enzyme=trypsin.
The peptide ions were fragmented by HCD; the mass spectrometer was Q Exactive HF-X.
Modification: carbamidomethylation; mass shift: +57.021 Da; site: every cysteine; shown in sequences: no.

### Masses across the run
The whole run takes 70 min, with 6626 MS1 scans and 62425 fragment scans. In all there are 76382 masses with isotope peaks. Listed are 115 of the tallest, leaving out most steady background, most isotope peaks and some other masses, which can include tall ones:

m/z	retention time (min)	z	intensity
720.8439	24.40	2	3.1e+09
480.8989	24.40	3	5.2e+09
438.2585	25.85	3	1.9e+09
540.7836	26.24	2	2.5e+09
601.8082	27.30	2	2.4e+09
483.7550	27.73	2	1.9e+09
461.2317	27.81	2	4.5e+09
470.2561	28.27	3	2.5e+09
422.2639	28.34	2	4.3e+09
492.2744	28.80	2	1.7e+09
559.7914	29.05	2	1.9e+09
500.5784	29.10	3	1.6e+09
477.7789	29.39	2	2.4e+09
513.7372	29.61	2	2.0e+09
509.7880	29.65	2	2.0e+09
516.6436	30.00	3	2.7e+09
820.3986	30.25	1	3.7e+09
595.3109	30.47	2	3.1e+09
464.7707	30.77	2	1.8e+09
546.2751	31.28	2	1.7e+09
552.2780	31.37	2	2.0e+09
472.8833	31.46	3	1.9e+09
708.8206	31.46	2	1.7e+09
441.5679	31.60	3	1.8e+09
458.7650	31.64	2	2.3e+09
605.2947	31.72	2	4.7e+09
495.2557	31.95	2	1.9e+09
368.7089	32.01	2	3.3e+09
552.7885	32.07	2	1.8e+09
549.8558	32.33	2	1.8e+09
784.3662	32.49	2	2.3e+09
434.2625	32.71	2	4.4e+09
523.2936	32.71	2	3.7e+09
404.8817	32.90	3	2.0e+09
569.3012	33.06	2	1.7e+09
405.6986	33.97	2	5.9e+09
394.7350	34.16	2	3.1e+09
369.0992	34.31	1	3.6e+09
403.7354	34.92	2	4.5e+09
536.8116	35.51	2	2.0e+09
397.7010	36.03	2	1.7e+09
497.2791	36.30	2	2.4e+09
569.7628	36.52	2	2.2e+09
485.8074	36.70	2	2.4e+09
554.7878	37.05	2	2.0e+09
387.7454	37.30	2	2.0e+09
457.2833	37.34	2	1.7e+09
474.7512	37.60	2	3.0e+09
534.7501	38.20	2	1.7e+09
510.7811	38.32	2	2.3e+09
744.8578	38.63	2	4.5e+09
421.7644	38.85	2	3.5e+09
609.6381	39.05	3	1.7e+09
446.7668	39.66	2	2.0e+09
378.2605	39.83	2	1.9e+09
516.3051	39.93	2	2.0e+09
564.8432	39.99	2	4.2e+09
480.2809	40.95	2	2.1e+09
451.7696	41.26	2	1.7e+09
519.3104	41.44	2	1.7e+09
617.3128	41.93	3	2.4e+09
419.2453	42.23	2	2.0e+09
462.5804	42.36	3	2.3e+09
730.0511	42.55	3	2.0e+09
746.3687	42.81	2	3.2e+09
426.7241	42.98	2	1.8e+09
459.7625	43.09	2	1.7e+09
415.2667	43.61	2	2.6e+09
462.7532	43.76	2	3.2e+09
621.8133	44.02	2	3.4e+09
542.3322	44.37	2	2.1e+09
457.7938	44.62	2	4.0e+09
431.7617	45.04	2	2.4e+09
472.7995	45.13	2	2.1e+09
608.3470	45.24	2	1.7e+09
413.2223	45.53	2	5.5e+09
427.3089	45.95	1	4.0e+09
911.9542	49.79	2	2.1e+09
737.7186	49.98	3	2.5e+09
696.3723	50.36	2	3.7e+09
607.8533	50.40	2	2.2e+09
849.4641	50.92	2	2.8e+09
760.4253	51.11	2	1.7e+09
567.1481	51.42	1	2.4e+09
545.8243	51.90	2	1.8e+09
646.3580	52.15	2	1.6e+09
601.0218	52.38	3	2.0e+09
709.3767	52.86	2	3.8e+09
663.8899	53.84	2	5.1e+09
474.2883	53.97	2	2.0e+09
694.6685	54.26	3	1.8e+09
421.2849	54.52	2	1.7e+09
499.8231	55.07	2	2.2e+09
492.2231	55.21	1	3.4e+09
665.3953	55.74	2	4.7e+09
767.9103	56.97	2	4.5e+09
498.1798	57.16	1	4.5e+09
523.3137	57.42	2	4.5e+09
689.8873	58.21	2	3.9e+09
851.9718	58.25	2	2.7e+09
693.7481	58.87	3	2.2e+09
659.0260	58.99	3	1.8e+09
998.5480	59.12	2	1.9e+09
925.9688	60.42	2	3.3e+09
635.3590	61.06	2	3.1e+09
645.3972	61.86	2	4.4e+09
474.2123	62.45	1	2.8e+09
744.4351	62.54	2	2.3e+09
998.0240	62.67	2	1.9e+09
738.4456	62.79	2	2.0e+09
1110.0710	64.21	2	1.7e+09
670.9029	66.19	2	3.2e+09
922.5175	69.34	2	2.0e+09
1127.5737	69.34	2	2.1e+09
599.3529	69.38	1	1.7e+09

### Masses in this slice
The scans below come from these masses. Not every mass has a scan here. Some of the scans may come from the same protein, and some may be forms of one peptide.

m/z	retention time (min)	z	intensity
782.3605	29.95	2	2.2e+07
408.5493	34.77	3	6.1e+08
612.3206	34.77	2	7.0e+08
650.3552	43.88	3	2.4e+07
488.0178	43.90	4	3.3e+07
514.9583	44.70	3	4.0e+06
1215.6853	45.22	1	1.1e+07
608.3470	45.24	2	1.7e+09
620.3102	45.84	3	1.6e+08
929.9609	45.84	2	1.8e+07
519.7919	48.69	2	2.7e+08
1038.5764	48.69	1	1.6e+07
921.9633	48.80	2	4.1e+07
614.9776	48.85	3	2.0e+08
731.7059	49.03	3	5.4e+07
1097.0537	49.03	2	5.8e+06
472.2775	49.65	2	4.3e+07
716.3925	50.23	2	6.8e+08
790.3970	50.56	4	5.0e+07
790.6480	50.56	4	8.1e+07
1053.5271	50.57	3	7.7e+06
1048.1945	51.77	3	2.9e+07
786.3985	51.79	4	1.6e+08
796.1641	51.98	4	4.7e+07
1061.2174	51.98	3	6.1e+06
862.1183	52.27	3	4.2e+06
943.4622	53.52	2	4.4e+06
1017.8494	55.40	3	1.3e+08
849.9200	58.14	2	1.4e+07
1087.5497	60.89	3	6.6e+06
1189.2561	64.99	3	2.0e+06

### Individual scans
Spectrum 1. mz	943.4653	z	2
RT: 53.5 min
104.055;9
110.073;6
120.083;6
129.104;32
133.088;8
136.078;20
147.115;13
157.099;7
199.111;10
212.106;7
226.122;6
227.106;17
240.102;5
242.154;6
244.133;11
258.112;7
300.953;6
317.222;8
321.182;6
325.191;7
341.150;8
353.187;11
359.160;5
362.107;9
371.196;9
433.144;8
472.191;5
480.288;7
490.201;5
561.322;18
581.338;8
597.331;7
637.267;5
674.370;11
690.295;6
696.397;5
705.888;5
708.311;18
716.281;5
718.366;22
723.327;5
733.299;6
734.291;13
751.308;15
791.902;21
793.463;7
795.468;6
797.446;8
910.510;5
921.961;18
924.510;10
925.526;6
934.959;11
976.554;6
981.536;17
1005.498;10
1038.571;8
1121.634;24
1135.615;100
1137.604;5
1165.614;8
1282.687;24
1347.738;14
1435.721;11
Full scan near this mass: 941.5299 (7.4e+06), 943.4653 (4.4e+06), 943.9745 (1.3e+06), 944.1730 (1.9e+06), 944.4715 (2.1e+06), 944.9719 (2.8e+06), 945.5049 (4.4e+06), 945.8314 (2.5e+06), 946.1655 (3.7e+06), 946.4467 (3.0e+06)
Candidate sequences: {"[Carbamyl]-AMDDKFPGGETLTYGLK": "fairly confident"}
Protein: BMP family protein (RAK27_06530, A0AAW9JUP6)
Assigned peaks: imm(M) at 104.055; imm(F) at 120.083; y1-18 at 129.104; imm(Y) at 136.078; y1 at 147.115; internal-PGG at 212.106; y3 at 317.222; internal-PGGE at 341.150; internal-DDK at 359.160; internal-MDD at 362.107; y4 at 480.288; internal-MDDK at 490.201; y5 at 581.338; y13^2 at 705.888; a6 at 723.327; b6-18 at 733.299; b6-17 at 734.291; b6 at 751.308; y7 at 795.468; y8 at 924.510; precursor-17^2 at 934.959; y9 at 981.536; y10 at 1038.571; y11 at 1135.615; y12 at 1282.687

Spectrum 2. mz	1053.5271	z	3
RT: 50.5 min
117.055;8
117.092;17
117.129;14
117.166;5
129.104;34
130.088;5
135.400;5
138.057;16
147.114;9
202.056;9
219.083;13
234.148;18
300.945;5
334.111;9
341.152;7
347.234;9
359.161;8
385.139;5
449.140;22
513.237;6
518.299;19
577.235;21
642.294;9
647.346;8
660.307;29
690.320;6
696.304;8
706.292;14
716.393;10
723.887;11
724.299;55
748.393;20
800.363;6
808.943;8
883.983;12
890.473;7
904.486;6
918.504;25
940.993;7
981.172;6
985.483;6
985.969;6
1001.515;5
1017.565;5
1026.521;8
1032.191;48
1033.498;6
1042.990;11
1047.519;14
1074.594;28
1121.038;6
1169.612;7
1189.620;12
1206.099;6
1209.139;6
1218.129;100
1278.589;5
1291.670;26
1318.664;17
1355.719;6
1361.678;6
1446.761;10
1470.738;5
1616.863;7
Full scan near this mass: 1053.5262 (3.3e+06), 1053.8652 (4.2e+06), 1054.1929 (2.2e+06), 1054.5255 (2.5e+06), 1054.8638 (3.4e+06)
Candidate sequences: {"AM[Oxidation]DDKFPGGETLTYGLKEDGVGITEGNLSK": "confident"}
Protein: BMP family protein (RAK27_06530, A0AAW9JUP6)
Assigned peaks: y1-18 at 129.104; y1-17 at 130.088; y1 at 147.114; b2 at 219.083; y2 at 234.148; b3 at 334.111; internal-PGGE at 341.152; y3 at 347.234; internal-DDK at 359.161; b4-64 at 385.139; b4 at 449.140; b5-64 at 513.237; y5 at 518.299; b5 at 577.235; y6 at 647.346; b6-64 at 660.307; b13^2 at 690.320; b6-18 at 706.292; y14^2 at 723.887; y7 at 748.393; b15^2 at 800.363; y16^2 at 808.943; y17^2 at 890.473; y9 at 918.504; y18^2 at 940.993; b18^2 at 985.483; y10 at 1017.565; precursor-64^3 at 1032.191; b19^2 at 1042.990; precursor-18^3 at 1047.519; y11 at 1074.594; b21^2 at 1121.038; y23^2 at 1169.612; y12 at 1189.620; b23^2 at 1206.099; y24-18^2 at 1209.139; y24^2 at 1218.129; b12 at 1278.589; y25^2 at 1291.670; y13 at 1318.664; y26^2 at 1355.719; y14 at 1446.761; y28^2 at 1470.738; y16 at 1616.863

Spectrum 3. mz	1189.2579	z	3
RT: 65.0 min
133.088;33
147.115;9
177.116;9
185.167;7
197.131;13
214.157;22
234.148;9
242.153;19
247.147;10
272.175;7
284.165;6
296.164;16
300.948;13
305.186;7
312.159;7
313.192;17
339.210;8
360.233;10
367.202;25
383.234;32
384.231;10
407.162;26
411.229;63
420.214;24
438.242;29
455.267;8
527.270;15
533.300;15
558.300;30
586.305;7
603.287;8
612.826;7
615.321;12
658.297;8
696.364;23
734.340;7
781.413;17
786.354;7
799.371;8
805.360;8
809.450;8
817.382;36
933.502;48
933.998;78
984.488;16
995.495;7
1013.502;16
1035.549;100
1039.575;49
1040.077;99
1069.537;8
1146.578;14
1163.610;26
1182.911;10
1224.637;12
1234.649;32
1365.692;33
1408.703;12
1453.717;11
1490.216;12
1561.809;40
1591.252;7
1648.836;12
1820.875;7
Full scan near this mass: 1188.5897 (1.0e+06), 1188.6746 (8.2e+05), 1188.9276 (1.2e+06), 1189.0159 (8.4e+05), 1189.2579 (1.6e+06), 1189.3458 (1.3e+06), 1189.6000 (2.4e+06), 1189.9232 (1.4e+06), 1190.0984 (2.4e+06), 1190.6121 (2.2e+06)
Candidate sequences: {"QLAAAMYNSGIDIIYQAAGDTGN[Deamidated]GVFSEAKDIMK via the M+2 peak": "tentative", "QLAAAMYN[Deamidated]SGIDIIYQAAGDTGNGVFSEAKDIMK via the M+2 peak": "doubtful"}
Protein: BMP family protein (RAK27_06530, A0AAW9JUP6), if the peptide is right
Assigned peaks (best match): y1 at 147.115; a2 at 214.157; b2 at 242.153; b3-17 at 296.164; b3 at 313.192; b4-17 at 367.202; b4 at 384.231; b5-17 at 438.242; b5 at 455.267; b6 at 586.305; y11^2 at 612.826; precursor-17^3 at 1182.911; y11 at 1224.637

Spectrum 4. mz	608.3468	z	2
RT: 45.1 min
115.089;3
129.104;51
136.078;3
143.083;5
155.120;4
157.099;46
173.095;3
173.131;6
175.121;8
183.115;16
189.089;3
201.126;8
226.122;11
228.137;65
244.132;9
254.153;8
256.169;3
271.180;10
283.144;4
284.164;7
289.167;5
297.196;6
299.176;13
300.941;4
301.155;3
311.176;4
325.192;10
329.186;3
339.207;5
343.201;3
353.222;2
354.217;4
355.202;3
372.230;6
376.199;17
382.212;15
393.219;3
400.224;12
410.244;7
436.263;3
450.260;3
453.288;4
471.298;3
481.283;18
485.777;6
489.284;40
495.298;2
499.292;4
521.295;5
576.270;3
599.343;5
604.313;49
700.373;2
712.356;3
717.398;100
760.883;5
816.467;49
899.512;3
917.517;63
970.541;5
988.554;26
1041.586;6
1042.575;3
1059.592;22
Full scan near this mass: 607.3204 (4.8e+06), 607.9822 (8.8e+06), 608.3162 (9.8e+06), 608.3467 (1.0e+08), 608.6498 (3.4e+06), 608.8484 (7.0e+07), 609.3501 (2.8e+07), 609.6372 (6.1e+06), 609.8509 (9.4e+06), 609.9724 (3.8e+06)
Candidate sequences: {"GVAATVIDISNR": "confident"}
Protein: BMP family protein (RAK27_06530, A0AAW9JUP6)
Assigned peaks: internal-AA-28 at 115.089; a2 at 129.104; internal-AA at 143.083; b2 at 157.099; internal-AT at 173.095; internal-TV-28 at 173.131; y1 at 175.121; internal-TV-18 at 183.115; internal-TV at 201.126; internal-AAT-18 at 226.122; b3 at 228.137; internal-AAT at 244.132; a4 at 271.180; y2 at 289.167; b4 at 299.176; internal-VAAT at 343.201; a5 at 372.230; y3 at 376.199; b5-18 at 382.212; b5 at 400.224; y8-18^2 at 450.260; a6 at 471.298; b6-18 at 481.283; y9-18^2 at 485.777; y4 at 489.284; b6 at 499.292; y10-18^2 at 521.295; precursor-18^2 at 599.343; y5 at 604.313; y6-17 at 700.373; y6 at 717.398; y7 at 816.467; y8-18 at 899.512; y8 at 917.517; y9-18 at 970.541; y9 at 988.554; y10-18 at 1041.586; y10-17 at 1042.575; y10 at 1059.592

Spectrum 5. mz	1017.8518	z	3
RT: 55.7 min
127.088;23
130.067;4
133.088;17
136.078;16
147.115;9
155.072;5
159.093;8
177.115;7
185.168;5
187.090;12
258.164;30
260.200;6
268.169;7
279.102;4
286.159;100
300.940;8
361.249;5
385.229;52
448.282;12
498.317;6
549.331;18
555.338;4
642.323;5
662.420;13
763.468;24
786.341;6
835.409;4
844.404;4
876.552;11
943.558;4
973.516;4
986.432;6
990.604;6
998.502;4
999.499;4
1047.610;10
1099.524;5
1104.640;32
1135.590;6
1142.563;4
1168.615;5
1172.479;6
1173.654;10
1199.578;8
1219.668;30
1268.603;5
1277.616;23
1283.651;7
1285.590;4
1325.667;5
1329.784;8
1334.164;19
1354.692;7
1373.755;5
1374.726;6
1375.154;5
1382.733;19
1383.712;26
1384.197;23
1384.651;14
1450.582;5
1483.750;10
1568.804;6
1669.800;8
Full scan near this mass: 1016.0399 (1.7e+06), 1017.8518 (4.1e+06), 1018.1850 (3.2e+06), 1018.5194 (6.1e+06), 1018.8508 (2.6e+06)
Candidate sequences: {"VWVIGVDRDQDAEGEYDGGNLTLTSTLK": "confident"}
Protein: BMP family protein (RAK27_06530, A0AAW9JUP6)
Assigned peaks: imm(Y) at 136.078; y1 at 147.115; imm(W) at 159.093; a2 at 258.164; y2 at 260.200; internal-YD at 279.102; b2 at 286.159; y3 at 361.249; b3 at 385.229; y4 at 448.282; b4 at 498.317; y5 at 549.331; b5 at 555.338; y6 at 662.420; y7 at 763.468; b15^2 at 835.409; y8 at 876.552; y9 at 990.604; y10 at 1047.610; y11 at 1104.640; y22^2 at 1199.578; y12 at 1219.668; y24-18^2 at 1268.603; y24^2 at 1277.616; b11 at 1283.651; y25^2 at 1334.164; b12 at 1354.692; y13 at 1382.733; b13 at 1483.750; y15 at 1568.804; b15 at 1669.800

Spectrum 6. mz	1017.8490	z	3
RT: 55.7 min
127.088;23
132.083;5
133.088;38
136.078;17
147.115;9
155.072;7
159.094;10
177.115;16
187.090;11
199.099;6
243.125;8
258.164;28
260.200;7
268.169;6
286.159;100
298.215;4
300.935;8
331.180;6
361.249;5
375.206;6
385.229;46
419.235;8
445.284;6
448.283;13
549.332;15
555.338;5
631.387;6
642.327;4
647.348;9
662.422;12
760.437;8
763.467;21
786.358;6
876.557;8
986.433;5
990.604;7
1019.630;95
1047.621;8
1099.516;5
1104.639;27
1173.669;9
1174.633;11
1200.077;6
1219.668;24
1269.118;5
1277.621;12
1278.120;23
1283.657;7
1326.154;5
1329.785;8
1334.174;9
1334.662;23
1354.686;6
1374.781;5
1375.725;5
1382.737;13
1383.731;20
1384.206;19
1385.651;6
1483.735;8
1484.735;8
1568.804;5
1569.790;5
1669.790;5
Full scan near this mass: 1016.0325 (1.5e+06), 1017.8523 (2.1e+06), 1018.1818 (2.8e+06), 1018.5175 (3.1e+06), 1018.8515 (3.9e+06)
The same precursor as scan 5 and at about the same time. Recurring here: that scan's y8, y9, y10, y11, y12, y13, y15 and y24^2.
Candidate sequences: {"VWVIGVDRDQDAEGEYDGGNLTLTSTLK": "confident"}
Protein: BMP family protein (RAK27_06530, A0AAW9JUP6)
Assigned peaks: imm(Y) at 136.078; y1 at 147.115; imm(W) at 159.094; a2 at 258.164; y2 at 260.200; b2 at 286.159; y3 at 361.249; b3 at 385.229; y4 at 448.283; y5 at 549.332; b5 at 555.338; b11^2 at 642.327; y6 at 662.422; y7 at 763.467; y8 at 876.557; y9 at 990.604; y10 at 1047.621; y11 at 1104.639; y12 at 1219.668; y24^2 at 1277.621; y24^2 iso1 at 1278.120; b11 at 1283.657; b12 at 1354.686; y13 at 1382.737; y13 iso1 at 1383.731; b13 at 1483.735; b13 iso1 at 1484.735; y15 at 1568.804; b15 at 1669.790

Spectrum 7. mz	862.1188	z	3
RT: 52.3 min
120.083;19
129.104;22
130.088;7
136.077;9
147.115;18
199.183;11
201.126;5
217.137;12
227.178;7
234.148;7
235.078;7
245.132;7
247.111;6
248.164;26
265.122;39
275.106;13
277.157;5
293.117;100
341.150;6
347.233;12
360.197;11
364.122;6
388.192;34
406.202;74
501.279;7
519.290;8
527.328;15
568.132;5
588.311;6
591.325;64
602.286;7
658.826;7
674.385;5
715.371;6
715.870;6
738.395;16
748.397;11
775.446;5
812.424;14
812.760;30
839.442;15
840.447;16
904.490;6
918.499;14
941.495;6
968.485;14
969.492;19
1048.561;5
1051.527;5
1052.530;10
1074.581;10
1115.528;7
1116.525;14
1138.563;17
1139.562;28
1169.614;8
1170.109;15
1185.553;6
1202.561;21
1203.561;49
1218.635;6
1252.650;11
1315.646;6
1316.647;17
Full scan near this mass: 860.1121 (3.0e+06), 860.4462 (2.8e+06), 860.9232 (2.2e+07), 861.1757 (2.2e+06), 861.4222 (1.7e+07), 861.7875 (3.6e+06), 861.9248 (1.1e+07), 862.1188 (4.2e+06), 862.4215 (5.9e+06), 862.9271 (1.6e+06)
Candidate sequences: {"FPGGETLTYGLKEDGVGITEGNLSK via the M+2 peak": "fairly confident"}
Protein: BMP family protein (RAK27_06530, A0AAW9JUP6)
Assigned peaks: imm(F) at 120.083; y1-18 at 129.104; y1-17 at 130.088; imm(Y) at 136.077; y1 at 147.115; a2 at 217.137; y2 at 234.148; b2 at 245.132; y3 at 347.233; y5-17 at 501.279; y14-17^2 at 715.371; y14-17^2 iso1 at 715.870; y7 at 748.397; y24^3 at 812.424; y24^3 iso1 at 812.760; y9 at 918.499; b19^2 at 968.485; b21-18^2 at 1052.530; y11 at 1074.581; y23^2 at 1169.614; y23^2 iso1 at 1170.109; b24^2 at 1218.635

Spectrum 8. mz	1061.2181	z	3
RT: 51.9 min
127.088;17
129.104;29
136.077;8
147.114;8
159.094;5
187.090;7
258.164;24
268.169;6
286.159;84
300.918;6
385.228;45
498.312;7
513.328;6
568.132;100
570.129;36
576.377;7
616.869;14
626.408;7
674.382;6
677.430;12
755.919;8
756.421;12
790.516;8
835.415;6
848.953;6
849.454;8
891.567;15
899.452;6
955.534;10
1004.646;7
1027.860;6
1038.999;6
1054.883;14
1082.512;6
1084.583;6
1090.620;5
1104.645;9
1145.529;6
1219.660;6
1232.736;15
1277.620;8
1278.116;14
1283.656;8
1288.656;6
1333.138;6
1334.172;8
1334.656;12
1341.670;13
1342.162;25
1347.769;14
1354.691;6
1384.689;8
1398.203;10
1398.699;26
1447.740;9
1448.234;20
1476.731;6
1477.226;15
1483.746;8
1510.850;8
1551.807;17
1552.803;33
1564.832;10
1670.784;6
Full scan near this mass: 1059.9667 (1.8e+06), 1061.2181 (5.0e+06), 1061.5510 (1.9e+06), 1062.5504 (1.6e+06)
Candidate sequences: unassigned

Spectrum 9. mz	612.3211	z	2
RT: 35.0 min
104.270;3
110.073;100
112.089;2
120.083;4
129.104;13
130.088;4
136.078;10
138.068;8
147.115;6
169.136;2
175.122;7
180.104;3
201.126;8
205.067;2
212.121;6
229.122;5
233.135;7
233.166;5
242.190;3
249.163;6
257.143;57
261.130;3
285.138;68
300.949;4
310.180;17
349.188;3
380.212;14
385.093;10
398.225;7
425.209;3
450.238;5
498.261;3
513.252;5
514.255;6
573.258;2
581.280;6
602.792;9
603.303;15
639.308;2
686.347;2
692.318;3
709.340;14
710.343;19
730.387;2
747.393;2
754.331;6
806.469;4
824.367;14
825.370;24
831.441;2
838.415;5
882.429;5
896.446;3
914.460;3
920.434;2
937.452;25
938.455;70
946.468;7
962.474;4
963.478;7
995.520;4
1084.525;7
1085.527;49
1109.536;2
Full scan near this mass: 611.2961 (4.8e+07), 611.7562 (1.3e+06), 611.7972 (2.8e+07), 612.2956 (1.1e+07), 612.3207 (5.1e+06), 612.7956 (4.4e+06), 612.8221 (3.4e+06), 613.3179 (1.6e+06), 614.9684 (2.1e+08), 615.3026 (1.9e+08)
Candidate sequences: {"EVLKDVDDYK": "fairly confident"}
Protein: BMP family protein (RAK27_06530, A0AAW9JUP6)
Assigned peaks: y1-18 at 129.104; y1-17 at 130.088; imm(Y) at 136.078; y1 at 147.115; a2 at 201.126; b2 at 229.122; y2 at 310.180; y3 at 425.209; y8^2 at 498.261; y5 at 639.308; y6 at 754.331; y7 at 882.429; b8-18 at 896.446; b8 at 914.460; y8 at 995.520
Another precursor seems to contribute: HFIDQMTSSR [z=2] - y1 at 175.122; b2 at 285.138; y3 at 349.188; b3 at 398.225; y4 at 450.238; b4 at 513.252; y5 at 581.280; y6 at 709.340; y7 at 824.367; y8 at 937.452; y9 at 1084.525

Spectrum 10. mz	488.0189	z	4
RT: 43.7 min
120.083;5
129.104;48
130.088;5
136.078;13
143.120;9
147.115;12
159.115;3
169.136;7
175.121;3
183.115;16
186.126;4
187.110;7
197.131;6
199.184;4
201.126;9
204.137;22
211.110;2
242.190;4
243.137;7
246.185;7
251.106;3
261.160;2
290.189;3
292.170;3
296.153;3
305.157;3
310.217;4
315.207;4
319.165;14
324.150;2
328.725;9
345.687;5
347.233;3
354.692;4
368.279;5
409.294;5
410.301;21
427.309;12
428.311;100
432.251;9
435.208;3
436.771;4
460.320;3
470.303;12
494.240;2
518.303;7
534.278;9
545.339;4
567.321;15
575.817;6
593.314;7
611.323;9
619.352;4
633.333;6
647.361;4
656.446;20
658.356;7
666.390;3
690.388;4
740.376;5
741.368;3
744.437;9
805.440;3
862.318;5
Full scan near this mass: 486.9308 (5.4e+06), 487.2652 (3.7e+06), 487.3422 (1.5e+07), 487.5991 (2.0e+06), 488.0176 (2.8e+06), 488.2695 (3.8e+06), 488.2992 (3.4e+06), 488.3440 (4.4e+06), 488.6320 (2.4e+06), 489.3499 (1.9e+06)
Candidate sequences: {"EVLKDVDDYKAQIIDGK": "confident"}
Protein: BMP family protein (RAK27_06530, A0AAW9JUP6)
Assigned peaks: y1-18 at 129.104; y1-17 at 130.088; imm(Y) at 136.078; y1 at 147.115; y2-18 at 186.126; y2-17 at 187.110; a2 at 201.126; y2 at 204.137; b2-18 at 211.110; y3 at 319.165; y4 at 432.251; y8^2 at 436.771; b4 at 470.303; y9^2 at 518.303; y5 at 545.339; b5-18 at 567.321; y10^2 at 575.817; y11^2 at 633.333; b6-18 at 666.390; y13^2 at 740.376; y7 at 744.437

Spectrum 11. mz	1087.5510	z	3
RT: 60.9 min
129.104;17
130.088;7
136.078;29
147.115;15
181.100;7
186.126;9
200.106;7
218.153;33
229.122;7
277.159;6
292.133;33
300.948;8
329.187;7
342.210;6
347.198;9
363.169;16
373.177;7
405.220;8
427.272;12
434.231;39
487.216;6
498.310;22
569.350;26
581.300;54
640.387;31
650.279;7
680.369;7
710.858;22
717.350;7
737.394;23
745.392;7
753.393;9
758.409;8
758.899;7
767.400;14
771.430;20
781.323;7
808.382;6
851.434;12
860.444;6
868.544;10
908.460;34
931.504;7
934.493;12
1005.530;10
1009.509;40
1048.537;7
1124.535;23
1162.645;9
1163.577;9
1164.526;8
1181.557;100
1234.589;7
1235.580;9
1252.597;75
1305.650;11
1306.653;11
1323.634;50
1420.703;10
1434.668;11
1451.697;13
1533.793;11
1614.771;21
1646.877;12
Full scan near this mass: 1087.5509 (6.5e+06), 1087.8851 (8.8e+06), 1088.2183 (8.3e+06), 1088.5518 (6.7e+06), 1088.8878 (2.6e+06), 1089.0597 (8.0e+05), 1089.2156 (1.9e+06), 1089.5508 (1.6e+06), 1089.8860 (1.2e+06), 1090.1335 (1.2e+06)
Candidate sequences: {"GKQLAAAMYNSGIDIIYQAAGDTGNGVFSEAK": "confident"}
Protein: BMP family protein (RAK27_06530, A0AAW9JUP6)
Assigned peaks: y1-18 at 129.104; y1-17 at 130.088; imm(Y) at 136.078; y1 at 147.115; b2 at 186.126; internal-QA at 200.106; y2 at 218.153; internal-ID at 229.122; internal-IY at 277.159; internal-YQ at 292.133; y3-18 at 329.187; y3 at 347.198; internal-YQA at 363.169; internal-SGID at 373.177; internal-IYQ at 405.220; b4 at 427.272; y4 at 434.231; b5 at 498.310; b6 at 569.350; y5 at 581.300; b7 at 640.387; y6 at 680.369; b14^2 at 710.858; y15-18^2 at 717.350; y7 at 737.394; b15^2 at 767.400; b8 at 771.430; y8 at 851.434; y9 at 908.460; b9 at 934.493; y10 at 1009.509; b10 at 1048.537; y11 at 1124.535; y12-17 at 1164.526; y12 at 1181.557; y13-18 at 1234.589; y13-17 at 1235.580; y13 at 1252.597; y14 at 1323.634; b14 at 1420.703; y15-17 at 1434.668; y15 at 1451.697; b15 at 1533.793; y16 at 1614.771; b16 at 1646.877

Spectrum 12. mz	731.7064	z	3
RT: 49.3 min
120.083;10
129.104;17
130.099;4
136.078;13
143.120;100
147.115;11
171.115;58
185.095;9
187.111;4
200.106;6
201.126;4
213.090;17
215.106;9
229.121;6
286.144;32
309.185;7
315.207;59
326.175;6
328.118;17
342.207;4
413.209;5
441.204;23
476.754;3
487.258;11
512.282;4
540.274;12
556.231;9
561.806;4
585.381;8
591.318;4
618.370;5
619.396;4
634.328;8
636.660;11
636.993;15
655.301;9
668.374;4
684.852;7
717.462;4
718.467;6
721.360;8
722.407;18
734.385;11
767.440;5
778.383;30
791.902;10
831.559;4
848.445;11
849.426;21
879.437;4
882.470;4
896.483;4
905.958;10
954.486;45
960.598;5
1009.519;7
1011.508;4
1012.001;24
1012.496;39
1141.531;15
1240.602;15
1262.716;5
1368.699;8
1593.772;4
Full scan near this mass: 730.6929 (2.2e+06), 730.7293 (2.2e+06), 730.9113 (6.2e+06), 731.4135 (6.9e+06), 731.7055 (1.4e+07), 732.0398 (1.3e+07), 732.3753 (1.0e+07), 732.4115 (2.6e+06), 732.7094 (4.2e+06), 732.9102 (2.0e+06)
Candidate sequences: {"AVDPDIDVKVEYAGSFGDPAK": "confident"}
Protein: BMP family protein (RAK27_06530, A0AAW9JUP6)
Assigned peaks: imm(F) at 120.083; y1-18 at 129.104; imm(Y) at 136.078; a2 at 143.120; y1 at 147.115; b2 at 171.115; internal-DP-28 at 185.095; internal-VD-28 at 187.111; y2-17 at 201.126; internal-DP at 213.090; internal-VD at 215.106; b3 at 286.144; y3 at 315.207; internal-PDI at 326.175; internal-DPD at 328.118; y4-17 at 413.209; internal-DPDI at 441.204; y5 at 487.258; internal-PDIDV at 540.274; b11^2 at 591.318; y6 at 634.328; y18^3 at 636.660; y18^3 iso1 at 636.993; internal-PDIDVK at 668.374; y13^2 at 684.852; y7 at 721.360; y14^2 at 734.385; y8 at 778.383; y15^2 at 791.902; y16^2 at 848.445; y9 at 849.426; y17^2 at 905.958; y18^2 at 954.486; y19^2 at 1012.001; y10 at 1012.496; y11 at 1141.531; y12 at 1240.602; y13 at 1368.699
Another precursor seems to contribute: LDILGHDDPTVIR [z=2] - b2 at 229.121; b3 at 342.207; y5 at 585.381; b8 at 879.437; y9 at 1009.519

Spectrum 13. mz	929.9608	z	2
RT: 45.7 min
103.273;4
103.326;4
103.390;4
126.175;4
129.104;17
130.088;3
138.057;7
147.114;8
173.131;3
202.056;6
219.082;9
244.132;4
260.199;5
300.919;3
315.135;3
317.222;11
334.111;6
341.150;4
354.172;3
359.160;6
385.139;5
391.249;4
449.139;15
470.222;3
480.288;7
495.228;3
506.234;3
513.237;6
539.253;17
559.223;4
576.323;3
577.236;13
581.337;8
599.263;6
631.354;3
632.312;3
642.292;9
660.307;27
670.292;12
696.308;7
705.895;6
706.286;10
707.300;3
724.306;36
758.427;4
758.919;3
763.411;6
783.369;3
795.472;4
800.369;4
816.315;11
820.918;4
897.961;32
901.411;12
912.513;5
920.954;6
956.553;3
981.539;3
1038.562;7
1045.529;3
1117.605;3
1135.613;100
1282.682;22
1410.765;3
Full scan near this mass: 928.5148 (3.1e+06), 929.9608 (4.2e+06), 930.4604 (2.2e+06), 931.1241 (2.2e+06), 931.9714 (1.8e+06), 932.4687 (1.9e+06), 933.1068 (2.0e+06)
Against scan 2, the neutral mass is about 1299.65 Da lighter. Shared peaks include that scan's b2, b3, b4, b5, b15^2 and y1. Shifted by that mass, divided by the ion's charge: scan 2's y26^2 to 705.895 (y13^2 here), y28^2 to 820.918 (y15^2 here).
Candidate sequences: {"AM[Oxidation]DDKFPGGETLTYGLK": "confident"}
Protein: BMP family protein (RAK27_06530, A0AAW9JUP6)
Assigned peaks: y1-18 at 129.104; y1-17 at 130.088; y1 at 147.114; b2 at 219.082; internal-DK at 244.132; y2 at 260.199; y3 at 317.222; b3 at 334.111; internal-PGGE at 341.150; internal-DDK at 359.160; b4-64 at 385.139; b4 at 449.139; y4 at 480.288; internal-DDKF at 506.234; b5-64 at 513.237; b5-18 at 559.223; b5 at 577.236; y5 at 581.337; b6-64 at 660.307; a6 at 696.308; y13^2 at 705.895; b6 at 724.306; y14^2 at 763.411; y7 at 795.472; b15^2 at 800.369; y15^2 at 820.918; precursor-64^2 at 897.961; precursor-18^2 at 920.954; y9 at 981.539; y10 at 1038.562; y11-18 at 1117.605; y11 at 1135.613; y12 at 1282.682

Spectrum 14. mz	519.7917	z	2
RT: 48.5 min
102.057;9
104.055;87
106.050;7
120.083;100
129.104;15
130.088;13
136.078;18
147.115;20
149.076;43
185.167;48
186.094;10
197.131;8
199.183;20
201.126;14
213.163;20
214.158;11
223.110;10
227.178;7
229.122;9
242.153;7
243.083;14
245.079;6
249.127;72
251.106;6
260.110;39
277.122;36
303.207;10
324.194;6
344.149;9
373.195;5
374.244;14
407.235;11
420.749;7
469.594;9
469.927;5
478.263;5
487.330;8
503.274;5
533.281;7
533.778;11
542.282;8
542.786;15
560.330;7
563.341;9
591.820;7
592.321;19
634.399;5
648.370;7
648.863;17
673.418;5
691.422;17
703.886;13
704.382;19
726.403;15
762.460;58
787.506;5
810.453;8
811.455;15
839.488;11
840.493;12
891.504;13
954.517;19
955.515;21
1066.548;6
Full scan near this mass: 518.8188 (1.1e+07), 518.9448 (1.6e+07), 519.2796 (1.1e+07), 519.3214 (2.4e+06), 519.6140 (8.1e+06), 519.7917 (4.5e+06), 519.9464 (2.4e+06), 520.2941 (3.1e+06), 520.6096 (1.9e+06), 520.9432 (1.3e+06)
Candidate sequences: {"FEAGFIAGVK": "confident"}
Protein: BMP family protein (RAK27_06530, A0AAW9JUP6)
Assigned peaks: imm(E) at 102.057; imm(F) at 120.083; y1-18 at 129.104; y1-17 at 130.088; y1 at 147.115; internal-IAG at 242.153; a2 at 249.127; b2 at 277.122; y3 at 303.207; y4 at 374.244; y5 at 487.330; y6 at 634.399; y7 at 691.422; y8 at 762.460; y9 at 891.504
Another precursor seems to contribute: MQLVEDLYRPYK [z=3] - b2 at 260.110; b3 at 373.195; y3 at 407.235; y4 at 563.341; y5 at 726.403; y6 at 839.488; y7 at 954.517

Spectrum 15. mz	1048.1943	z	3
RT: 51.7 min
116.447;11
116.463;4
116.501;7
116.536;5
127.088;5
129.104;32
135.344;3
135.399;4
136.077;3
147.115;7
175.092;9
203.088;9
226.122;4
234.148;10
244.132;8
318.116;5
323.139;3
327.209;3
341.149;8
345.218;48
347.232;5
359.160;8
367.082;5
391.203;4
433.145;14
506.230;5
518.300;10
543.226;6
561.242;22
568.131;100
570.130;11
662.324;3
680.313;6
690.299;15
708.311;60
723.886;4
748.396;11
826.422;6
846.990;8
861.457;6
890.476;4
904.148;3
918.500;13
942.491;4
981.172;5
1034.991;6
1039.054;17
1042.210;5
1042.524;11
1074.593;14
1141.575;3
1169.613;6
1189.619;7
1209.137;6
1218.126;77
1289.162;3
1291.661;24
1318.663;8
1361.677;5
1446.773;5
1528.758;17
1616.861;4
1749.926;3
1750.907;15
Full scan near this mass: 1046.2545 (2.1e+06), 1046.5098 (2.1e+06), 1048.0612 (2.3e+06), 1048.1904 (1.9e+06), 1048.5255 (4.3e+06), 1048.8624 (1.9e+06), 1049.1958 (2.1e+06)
Against scan 2, this peptide measures about 16.00 Da lighter. Recurring here: that scan's y13, y14, y14^2, y16, y17^2, y23^2, y24^2 and y25^2. Moved by the same mass, divided by the ion's charge: that scan's b2 to 203.088, b3 to 318.116, b4 to 433.145, b5 to 561.242, b19^2 to 1034.991.
Candidate sequences: {"AMDDKFPGGETLTYGLKEDGVGITEGNLSK": "confident"}
Protein: BMP family protein (RAK27_06530, A0AAW9JUP6)
Assigned peaks: y1-18 at 129.104; imm(Y) at 136.077; y1 at 147.115; a2 at 175.092; b2 at 203.088; y2 at 234.148; internal-DK at 244.132; b3 at 318.116; internal-GVGI at 327.209; internal-PGGE at 341.149; y3 at 347.232; internal-DDK at 359.160; internal-DKF at 391.203; b4 at 433.145; internal-DDKF at 506.230; y5 at 518.300; b5-18 at 543.226; b5 at 561.242; a6 at 680.313; b6-18 at 690.299; b6 at 708.311; y14^2 at 723.886; y7 at 748.396; y17^2 at 890.476; y9 at 918.500; y27^3 at 942.491; b19^2 at 1034.991; y20-18^2 at 1039.054; precursor-17^3 at 1042.524; y11 at 1074.593; y23^2 at 1169.613; y12 at 1189.619; y24-18^2 at 1209.137; y24^2 at 1218.126; y25^2 at 1291.661; y13 at 1318.663; y14 at 1446.773; y16 at 1616.861

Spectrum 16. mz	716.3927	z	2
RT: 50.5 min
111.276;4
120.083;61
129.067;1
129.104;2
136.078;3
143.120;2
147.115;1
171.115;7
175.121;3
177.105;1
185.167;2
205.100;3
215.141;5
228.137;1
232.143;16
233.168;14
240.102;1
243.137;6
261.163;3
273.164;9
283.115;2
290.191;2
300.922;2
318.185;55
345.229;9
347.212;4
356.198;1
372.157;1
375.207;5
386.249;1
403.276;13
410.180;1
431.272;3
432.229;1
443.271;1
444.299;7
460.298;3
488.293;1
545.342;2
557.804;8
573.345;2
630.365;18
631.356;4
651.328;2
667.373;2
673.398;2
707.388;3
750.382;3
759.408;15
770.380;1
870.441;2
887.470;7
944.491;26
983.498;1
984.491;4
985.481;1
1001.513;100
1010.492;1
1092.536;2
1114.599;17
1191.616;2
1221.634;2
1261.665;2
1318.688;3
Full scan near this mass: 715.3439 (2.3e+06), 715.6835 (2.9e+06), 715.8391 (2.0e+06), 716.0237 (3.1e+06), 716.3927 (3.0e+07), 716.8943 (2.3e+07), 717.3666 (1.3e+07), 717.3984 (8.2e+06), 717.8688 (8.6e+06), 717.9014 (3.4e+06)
Candidate sequences: {"LGFIGGQEGEVIGR": "confident"}
Protein: BMP family protein (RAK27_06530, A0AAW9JUP6)
Assigned peaks: imm(F) at 120.083; a2 at 143.120; b2 at 171.115; y1 at 175.121; internal-GF-28 at 177.105; internal-GF at 205.100; internal-IGG at 228.137; y2 at 232.143; internal-FI-28 at 233.168; internal-FI at 261.163; a3 at 290.191; b3 at 318.185; y3 at 345.229; internal-IGGQ at 356.198; internal-GGQE at 372.157; internal-GFIG at 375.207; a4 at 403.276; b4 at 431.272; y4 at 444.299; a5 at 460.298; b5 at 488.293; y11^2 at 557.804; y5 at 573.345; y6 at 630.365; precursor-18^2 at 707.388; y7 at 759.408; y8-17 at 870.441; y8 at 887.470; y9 at 944.491; y10-18 at 983.498; y10-17 at 984.491; y10 at 1001.513; y11 at 1114.599; y12 at 1261.665; y13 at 1318.688

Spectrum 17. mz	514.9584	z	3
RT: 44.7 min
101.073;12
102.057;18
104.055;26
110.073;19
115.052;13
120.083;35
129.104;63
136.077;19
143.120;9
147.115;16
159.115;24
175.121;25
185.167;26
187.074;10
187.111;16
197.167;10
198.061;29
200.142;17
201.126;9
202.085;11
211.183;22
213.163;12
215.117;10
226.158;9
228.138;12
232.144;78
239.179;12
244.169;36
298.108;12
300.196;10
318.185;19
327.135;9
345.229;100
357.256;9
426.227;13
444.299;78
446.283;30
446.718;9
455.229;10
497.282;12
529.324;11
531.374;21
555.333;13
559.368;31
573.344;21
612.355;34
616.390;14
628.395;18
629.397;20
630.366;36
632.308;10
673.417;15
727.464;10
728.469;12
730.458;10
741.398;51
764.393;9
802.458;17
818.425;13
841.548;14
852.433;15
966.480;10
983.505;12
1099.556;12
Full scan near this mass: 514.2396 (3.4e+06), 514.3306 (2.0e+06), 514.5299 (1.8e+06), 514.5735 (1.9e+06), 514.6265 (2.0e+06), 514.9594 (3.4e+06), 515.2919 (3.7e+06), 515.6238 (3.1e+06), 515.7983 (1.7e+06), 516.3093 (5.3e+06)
Candidate sequences: {"KLGFIGGQ[Ammonia-loss]EGEVIGR": "doubtful"}
Protein: BMP family protein (RAK27_06530, A0AAW9JUP6), if the peptide is right
Assigned peaks: imm(E) at 102.057; internal-GG at 115.052; imm(F) at 120.083; y1 at 175.121; internal-VI-28 at 185.167; internal-EG at 187.074; internal-VI at 213.163; y2-17 at 215.117; internal-IGG at 228.138; y2 at 232.144; internal-GQ[Ammonia-loss]E at 298.108; internal-LGF at 318.185; y3 at 345.229; y4 at 444.299; b4 at 446.283; y9-18^2 at 455.229; a5 at 531.374; y5-18 at 555.333; b5 at 559.368; y5 at 573.344; y6-18 at 612.355; b6 at 616.390; y6 at 630.366; b7 at 673.417; y7-18 at 741.398; y8-18 at 852.433; y10-18 at 966.480; b11 at 1099.556

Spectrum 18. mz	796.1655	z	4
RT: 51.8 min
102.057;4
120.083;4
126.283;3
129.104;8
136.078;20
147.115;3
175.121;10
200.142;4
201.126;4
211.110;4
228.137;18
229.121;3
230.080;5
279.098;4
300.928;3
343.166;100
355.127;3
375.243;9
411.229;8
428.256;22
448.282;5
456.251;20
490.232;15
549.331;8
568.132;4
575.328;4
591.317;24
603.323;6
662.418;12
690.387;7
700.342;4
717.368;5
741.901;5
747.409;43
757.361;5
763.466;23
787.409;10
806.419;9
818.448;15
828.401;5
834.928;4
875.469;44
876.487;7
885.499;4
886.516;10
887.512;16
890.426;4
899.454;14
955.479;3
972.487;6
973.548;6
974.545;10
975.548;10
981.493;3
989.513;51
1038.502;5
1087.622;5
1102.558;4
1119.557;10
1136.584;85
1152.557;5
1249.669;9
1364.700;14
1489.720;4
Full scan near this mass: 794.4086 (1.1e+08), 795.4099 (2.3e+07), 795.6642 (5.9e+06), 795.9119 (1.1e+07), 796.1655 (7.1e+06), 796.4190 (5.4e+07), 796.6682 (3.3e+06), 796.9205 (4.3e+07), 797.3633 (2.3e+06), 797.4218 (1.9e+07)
Candidate sequences: {"KVWVIGVDRDQDAEGEYDGGNLTLTSTLK via the M+2 peak": "fairly confident"}
Protein: BMP family protein (RAK27_06530, A0AAW9JUP6)
Assigned peaks: imm(E) at 102.057; y1-18 at 129.104; imm(Y) at 136.078; y1 at 147.115; y4 at 448.282; y5 at 549.331; y6 at 662.418; b13^2 at 741.901; y7 at 763.466; b14^2 at 806.419; b15^2 at 834.928; b16^2 at 899.454; b18^2 at 1038.502; y11-17 at 1087.622

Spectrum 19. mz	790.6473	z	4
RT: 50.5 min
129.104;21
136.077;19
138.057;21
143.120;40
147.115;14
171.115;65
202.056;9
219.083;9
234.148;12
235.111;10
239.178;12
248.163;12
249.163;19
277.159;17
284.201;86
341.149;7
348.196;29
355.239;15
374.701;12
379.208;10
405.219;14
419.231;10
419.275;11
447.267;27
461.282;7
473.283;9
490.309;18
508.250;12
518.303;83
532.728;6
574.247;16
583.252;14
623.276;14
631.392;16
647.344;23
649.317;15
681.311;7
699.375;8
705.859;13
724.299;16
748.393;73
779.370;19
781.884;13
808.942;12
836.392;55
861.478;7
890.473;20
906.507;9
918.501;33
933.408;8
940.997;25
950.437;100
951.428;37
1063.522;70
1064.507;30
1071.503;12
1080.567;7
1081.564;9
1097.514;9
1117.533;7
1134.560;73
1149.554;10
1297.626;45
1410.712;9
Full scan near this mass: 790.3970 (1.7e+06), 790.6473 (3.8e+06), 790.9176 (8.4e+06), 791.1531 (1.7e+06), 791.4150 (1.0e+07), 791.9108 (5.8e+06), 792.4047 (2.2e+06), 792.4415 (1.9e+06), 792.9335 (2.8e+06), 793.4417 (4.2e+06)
Candidate sequences: {"AM[Oxidation]DDKFPGGETLTYGLKEDGVGITEGNLSK via the M+1 peak": "confident"}
Protein: BMP family protein (RAK27_06530, A0AAW9JUP6)
Assigned peaks: y1-18 at 129.104; imm(Y) at 136.077; y1 at 147.115; b2 at 219.083; y2 at 234.148; internal-PGGE at 341.149; y7^2 at 374.701; y4 at 461.282; y5 at 518.303; b10^2 at 532.728; b11-18^2 at 574.247; b11^2 at 583.252; y6 at 647.344; b13-18^2 at 681.311; y7 at 748.393; y16^2 at 808.942; y8 at 861.478; y17^2 at 890.473; y9 at 918.501; y18^2 at 940.997; b20^2 at 1071.503; b22^2 at 1149.554

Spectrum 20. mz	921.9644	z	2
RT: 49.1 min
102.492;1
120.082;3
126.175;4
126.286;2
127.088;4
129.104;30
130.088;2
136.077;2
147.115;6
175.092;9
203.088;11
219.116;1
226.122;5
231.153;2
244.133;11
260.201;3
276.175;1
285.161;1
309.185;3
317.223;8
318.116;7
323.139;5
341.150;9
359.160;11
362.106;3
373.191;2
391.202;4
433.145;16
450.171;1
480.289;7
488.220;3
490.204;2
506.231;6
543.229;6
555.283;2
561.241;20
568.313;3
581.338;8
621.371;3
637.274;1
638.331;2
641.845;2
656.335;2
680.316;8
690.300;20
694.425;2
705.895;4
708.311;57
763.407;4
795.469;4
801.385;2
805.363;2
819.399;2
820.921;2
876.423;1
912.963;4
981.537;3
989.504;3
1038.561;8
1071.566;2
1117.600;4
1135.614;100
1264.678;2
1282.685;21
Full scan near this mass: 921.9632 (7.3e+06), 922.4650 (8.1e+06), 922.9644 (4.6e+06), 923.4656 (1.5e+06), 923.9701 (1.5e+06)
Compared with scan 13, the neutral mass is about 15.99 Da lighter. Shared peaks include scan 13's y7, y9, y10, y11, y12, y13^2, y14^2 and y15^2. Shifted by that mass: scan 13's b2 to 203.088, b3 to 318.116, b4 to 433.145, b5 to 561.241, b6 to 708.311.
Candidate sequences: {"AMDDKFPGGETLTYGLK": "confident"}
Protein: BMP family protein (RAK27_06530, A0AAW9JUP6)
Assigned peaks: imm(F) at 120.082; y1-18 at 129.104; y1-17 at 130.088; imm(Y) at 136.077; y1 at 147.115; a2 at 175.092; b2 at 203.088; internal-DK at 244.133; y2 at 260.201; internal-KF at 276.175; y3 at 317.223; b3 at 318.116; internal-PGGE at 341.150; internal-DDK at 359.160; internal-MDD at 362.106; internal-DKF at 391.202; b4 at 433.145; y4 at 480.289; internal-MDDK at 490.204; internal-DDKF at 506.231; b5-18 at 543.229; internal-PGGETL at 555.283; b5 at 561.241; y11^2 at 568.313; y5 at 581.338; y12^2 at 641.845; a6 at 680.316; b6-18 at 690.300; y6 at 694.425; y13^2 at 705.895; b6 at 708.311; y14^2 at 763.407; y7 at 795.469; b7 at 805.363; y15^2 at 820.921; precursor-18^2 at 912.963; y9 at 981.537; y10 at 1038.561; y11-18 at 1117.600; y11 at 1135.614; y12-18 at 1264.678; y12 at 1282.685

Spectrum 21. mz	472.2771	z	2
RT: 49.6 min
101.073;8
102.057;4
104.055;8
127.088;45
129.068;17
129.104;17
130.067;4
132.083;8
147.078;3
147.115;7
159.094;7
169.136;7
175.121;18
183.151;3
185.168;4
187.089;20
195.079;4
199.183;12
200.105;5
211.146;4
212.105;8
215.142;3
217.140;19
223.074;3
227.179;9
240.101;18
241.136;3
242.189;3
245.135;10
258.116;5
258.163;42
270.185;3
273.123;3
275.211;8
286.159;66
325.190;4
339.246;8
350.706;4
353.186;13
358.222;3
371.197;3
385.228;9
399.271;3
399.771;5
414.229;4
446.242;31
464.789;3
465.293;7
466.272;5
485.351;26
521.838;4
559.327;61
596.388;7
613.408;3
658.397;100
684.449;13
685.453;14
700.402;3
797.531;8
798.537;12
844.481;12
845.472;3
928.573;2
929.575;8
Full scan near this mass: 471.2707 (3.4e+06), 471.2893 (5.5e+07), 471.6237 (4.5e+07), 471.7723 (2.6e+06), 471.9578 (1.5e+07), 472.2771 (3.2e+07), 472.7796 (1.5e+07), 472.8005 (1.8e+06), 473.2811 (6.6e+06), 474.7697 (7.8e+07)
Candidate sequences: {"VWVIGVDR": "confident"}
Protein: BMP family protein (RAK27_06530, A0AAW9JUP6)
Assigned peaks: imm(W) at 159.094; y1 at 175.121; a2 at 258.163; internal-VIG at 270.185; y2-17 at 273.123; b2 at 286.159; b3 at 385.228; y7-17^2 at 414.229; y4 at 446.242; y5 at 559.327; y6 at 658.397; y7 at 844.481

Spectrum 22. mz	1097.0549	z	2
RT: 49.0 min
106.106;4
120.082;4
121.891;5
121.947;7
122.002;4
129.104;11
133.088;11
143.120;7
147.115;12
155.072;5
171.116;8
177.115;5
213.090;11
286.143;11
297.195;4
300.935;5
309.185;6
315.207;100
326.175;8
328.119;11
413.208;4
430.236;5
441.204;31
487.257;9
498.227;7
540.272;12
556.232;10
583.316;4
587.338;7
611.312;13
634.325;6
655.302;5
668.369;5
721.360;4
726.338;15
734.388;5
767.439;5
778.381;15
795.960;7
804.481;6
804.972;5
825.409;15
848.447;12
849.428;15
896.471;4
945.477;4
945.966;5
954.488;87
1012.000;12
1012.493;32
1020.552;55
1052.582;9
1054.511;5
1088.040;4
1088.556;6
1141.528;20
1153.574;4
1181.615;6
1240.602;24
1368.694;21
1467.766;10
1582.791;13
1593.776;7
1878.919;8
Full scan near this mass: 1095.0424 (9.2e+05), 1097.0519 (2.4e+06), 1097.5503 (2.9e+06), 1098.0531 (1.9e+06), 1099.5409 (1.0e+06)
The same neutral mass as scan 12, at another charge and at about the same time. Recurring here: that scan's y10, y11, y12, y13, y14^2, y16^2, y18^2 and y19^2.
Candidate sequences: {"AVDPDIDVKVEYAGSFGDPAK": "confident"}
Protein: BMP family protein (RAK27_06530, A0AAW9JUP6)
Assigned peaks: imm(F) at 120.082; y1-18 at 129.104; a2 at 143.120; y1 at 147.115; b2 at 171.116; internal-DP at 213.090; b3 at 286.143; y3-18 at 297.195; y3 at 315.207; internal-PDI at 326.175; internal-DPD at 328.119; y4-17 at 413.208; y4 at 430.236; internal-DPDI at 441.204; y5 at 487.257; b5 at 498.227; internal-PDIDV at 540.272; a6 at 583.316; b6 at 611.312; y6 at 634.325; internal-PDIDVK at 668.369; y7 at 721.360; b7 at 726.338; y14^2 at 734.388; y8 at 778.381; b8 at 825.409; y16^2 at 848.447; y9 at 849.428; y18-18^2 at 945.477; y18-17^2 at 945.966; y18^2 at 954.488; y19^2 at 1012.000; y10 at 1012.493; b10 at 1052.582; precursor-18^2 at 1088.040; precursor-17^2 at 1088.556; y11 at 1141.528; b11 at 1181.615; y12 at 1240.602; y13 at 1368.694; y14 at 1467.766; y15 at 1582.791; b18 at 1878.919

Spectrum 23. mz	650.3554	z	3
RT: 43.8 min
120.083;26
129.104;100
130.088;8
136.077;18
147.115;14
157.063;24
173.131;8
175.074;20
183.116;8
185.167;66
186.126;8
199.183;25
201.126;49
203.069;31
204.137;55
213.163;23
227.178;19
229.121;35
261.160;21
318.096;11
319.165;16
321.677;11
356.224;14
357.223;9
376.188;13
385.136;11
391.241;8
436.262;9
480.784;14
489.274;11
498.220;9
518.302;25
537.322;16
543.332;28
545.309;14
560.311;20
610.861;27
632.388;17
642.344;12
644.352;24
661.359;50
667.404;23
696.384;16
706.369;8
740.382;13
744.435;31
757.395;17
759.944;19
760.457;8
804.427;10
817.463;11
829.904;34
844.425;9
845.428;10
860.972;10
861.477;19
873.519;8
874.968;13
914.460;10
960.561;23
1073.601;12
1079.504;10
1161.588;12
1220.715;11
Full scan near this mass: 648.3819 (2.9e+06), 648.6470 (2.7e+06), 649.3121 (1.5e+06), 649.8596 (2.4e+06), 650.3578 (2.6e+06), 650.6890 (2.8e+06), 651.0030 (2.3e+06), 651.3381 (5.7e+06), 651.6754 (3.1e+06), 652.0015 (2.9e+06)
The same neutral mass as scan 10, at another charge and at about the same time. Recurring here: that scan's y1, y2, y3, y7, y9^2 and y13^2.
Candidate sequences: {"EVLKDVDDYKAQIIDGK": "confident"}
Protein: BMP family protein (RAK27_06530, A0AAW9JUP6)
Assigned peaks: y1-18 at 129.104; y1-17 at 130.088; imm(Y) at 136.077; y1 at 147.115; y2-18 at 186.126; a2 at 201.126; y2 at 204.137; b2 at 229.121; y3 at 319.165; y9^2 at 518.302; precursor-18^3 at 644.352; y13^2 at 740.382; y7 at 744.435; y14^2 at 804.427; y15^2 at 860.972; y15^2 iso1 at 861.477; b8 at 914.460

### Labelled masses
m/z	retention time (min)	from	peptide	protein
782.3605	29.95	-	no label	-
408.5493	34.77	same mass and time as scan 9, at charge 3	EVLKDVDDYK	BMP family protein (A0AAW9JUP6)
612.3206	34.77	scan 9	EVLKDVDDYK	BMP family protein (A0AAW9JUP6)
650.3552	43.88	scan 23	EVLKDVDDYKAQIIDGK	BMP family protein (A0AAW9JUP6)
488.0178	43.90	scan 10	EVLKDVDDYKAQIIDGK	BMP family protein (A0AAW9JUP6)
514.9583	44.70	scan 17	KLGFIGGQ[Ammonia-loss]EGEVIGR (only a guess)	BMP family protein (A0AAW9JUP6), if the peptide is right
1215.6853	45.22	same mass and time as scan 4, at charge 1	GVAATVIDISNR	BMP family protein (A0AAW9JUP6)
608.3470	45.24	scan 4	GVAATVIDISNR	BMP family protein (A0AAW9JUP6)
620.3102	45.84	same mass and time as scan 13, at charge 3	AM[Oxidation]DDKFPGGETLTYGLK	BMP family protein (A0AAW9JUP6)
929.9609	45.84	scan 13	AM[Oxidation]DDKFPGGETLTYGLK	BMP family protein (A0AAW9JUP6)
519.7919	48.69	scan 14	FEAGFIAGVK	BMP family protein (A0AAW9JUP6)
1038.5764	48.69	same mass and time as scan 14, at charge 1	FEAGFIAGVK	BMP family protein (A0AAW9JUP6)
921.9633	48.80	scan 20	AMDDKFPGGETLTYGLK	BMP family protein (A0AAW9JUP6)
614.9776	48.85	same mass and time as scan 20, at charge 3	AMDDKFPGGETLTYGLK	BMP family protein (A0AAW9JUP6)
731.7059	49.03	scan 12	AVDPDIDVKVEYAGSFGDPAK	BMP family protein (A0AAW9JUP6)
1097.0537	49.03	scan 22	AVDPDIDVKVEYAGSFGDPAK	BMP family protein (A0AAW9JUP6)
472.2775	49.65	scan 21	VWVIGVDR	BMP family protein (A0AAW9JUP6)
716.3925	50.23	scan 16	LGFIGGQEGEVIGR	BMP family protein (A0AAW9JUP6)
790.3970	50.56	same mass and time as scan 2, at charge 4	AM[Oxidation]DDKFPGGETLTYGLKEDGVGITEGNLSK	BMP family protein (A0AAW9JUP6)
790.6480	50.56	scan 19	AM[Oxidation]DDKFPGGETLTYGLKEDGVGITEGNLSK via the M+1 peak	BMP family protein (A0AAW9JUP6)
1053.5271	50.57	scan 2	AM[Oxidation]DDKFPGGETLTYGLKEDGVGITEGNLSK	BMP family protein (A0AAW9JUP6)
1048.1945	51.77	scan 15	AMDDKFPGGETLTYGLKEDGVGITEGNLSK	BMP family protein (A0AAW9JUP6)
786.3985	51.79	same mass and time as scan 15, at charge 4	AMDDKFPGGETLTYGLKEDGVGITEGNLSK	BMP family protein (A0AAW9JUP6)
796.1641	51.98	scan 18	KVWVIGVDRDQDAEGEYDGGNLTLTSTLK via the M+2 peak	BMP family protein (A0AAW9JUP6)
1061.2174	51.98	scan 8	no label	-
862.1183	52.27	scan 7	FPGGETLTYGLKEDGVGITEGNLSK via the M+2 peak	BMP family protein (A0AAW9JUP6)
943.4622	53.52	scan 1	[Carbamyl]-AMDDKFPGGETLTYGLK	BMP family protein (A0AAW9JUP6)
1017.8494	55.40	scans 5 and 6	VWVIGVDRDQDAEGEYDGGNLTLTSTLK	BMP family protein (A0AAW9JUP6)
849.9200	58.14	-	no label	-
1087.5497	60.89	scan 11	GKQLAAAMYNSGIDIIYQAAGDTGNGVFSEAK	BMP family protein (A0AAW9JUP6)
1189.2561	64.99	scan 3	QLAAAMYNSGIDIIYQAAGDTGN[Deamidated]GVFSEAKDIMK via the M+2 peak (only a guess)	BMP family protein (A0AAW9JUP6), if the peptide is right

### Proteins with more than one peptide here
- Scans 1, 2, 4, 5, 6, 7, 9, 10, 11, 12, 13, 14, 15, 16, 18, 19, 20, 21, 22 and 23: 13 peptides of BMP family protein (RAK27_06530, A0AAW9JUP6). These scans cover residues 170-246 and 256-343 of its 350 residues. Scans 3 and 17 may belong here too.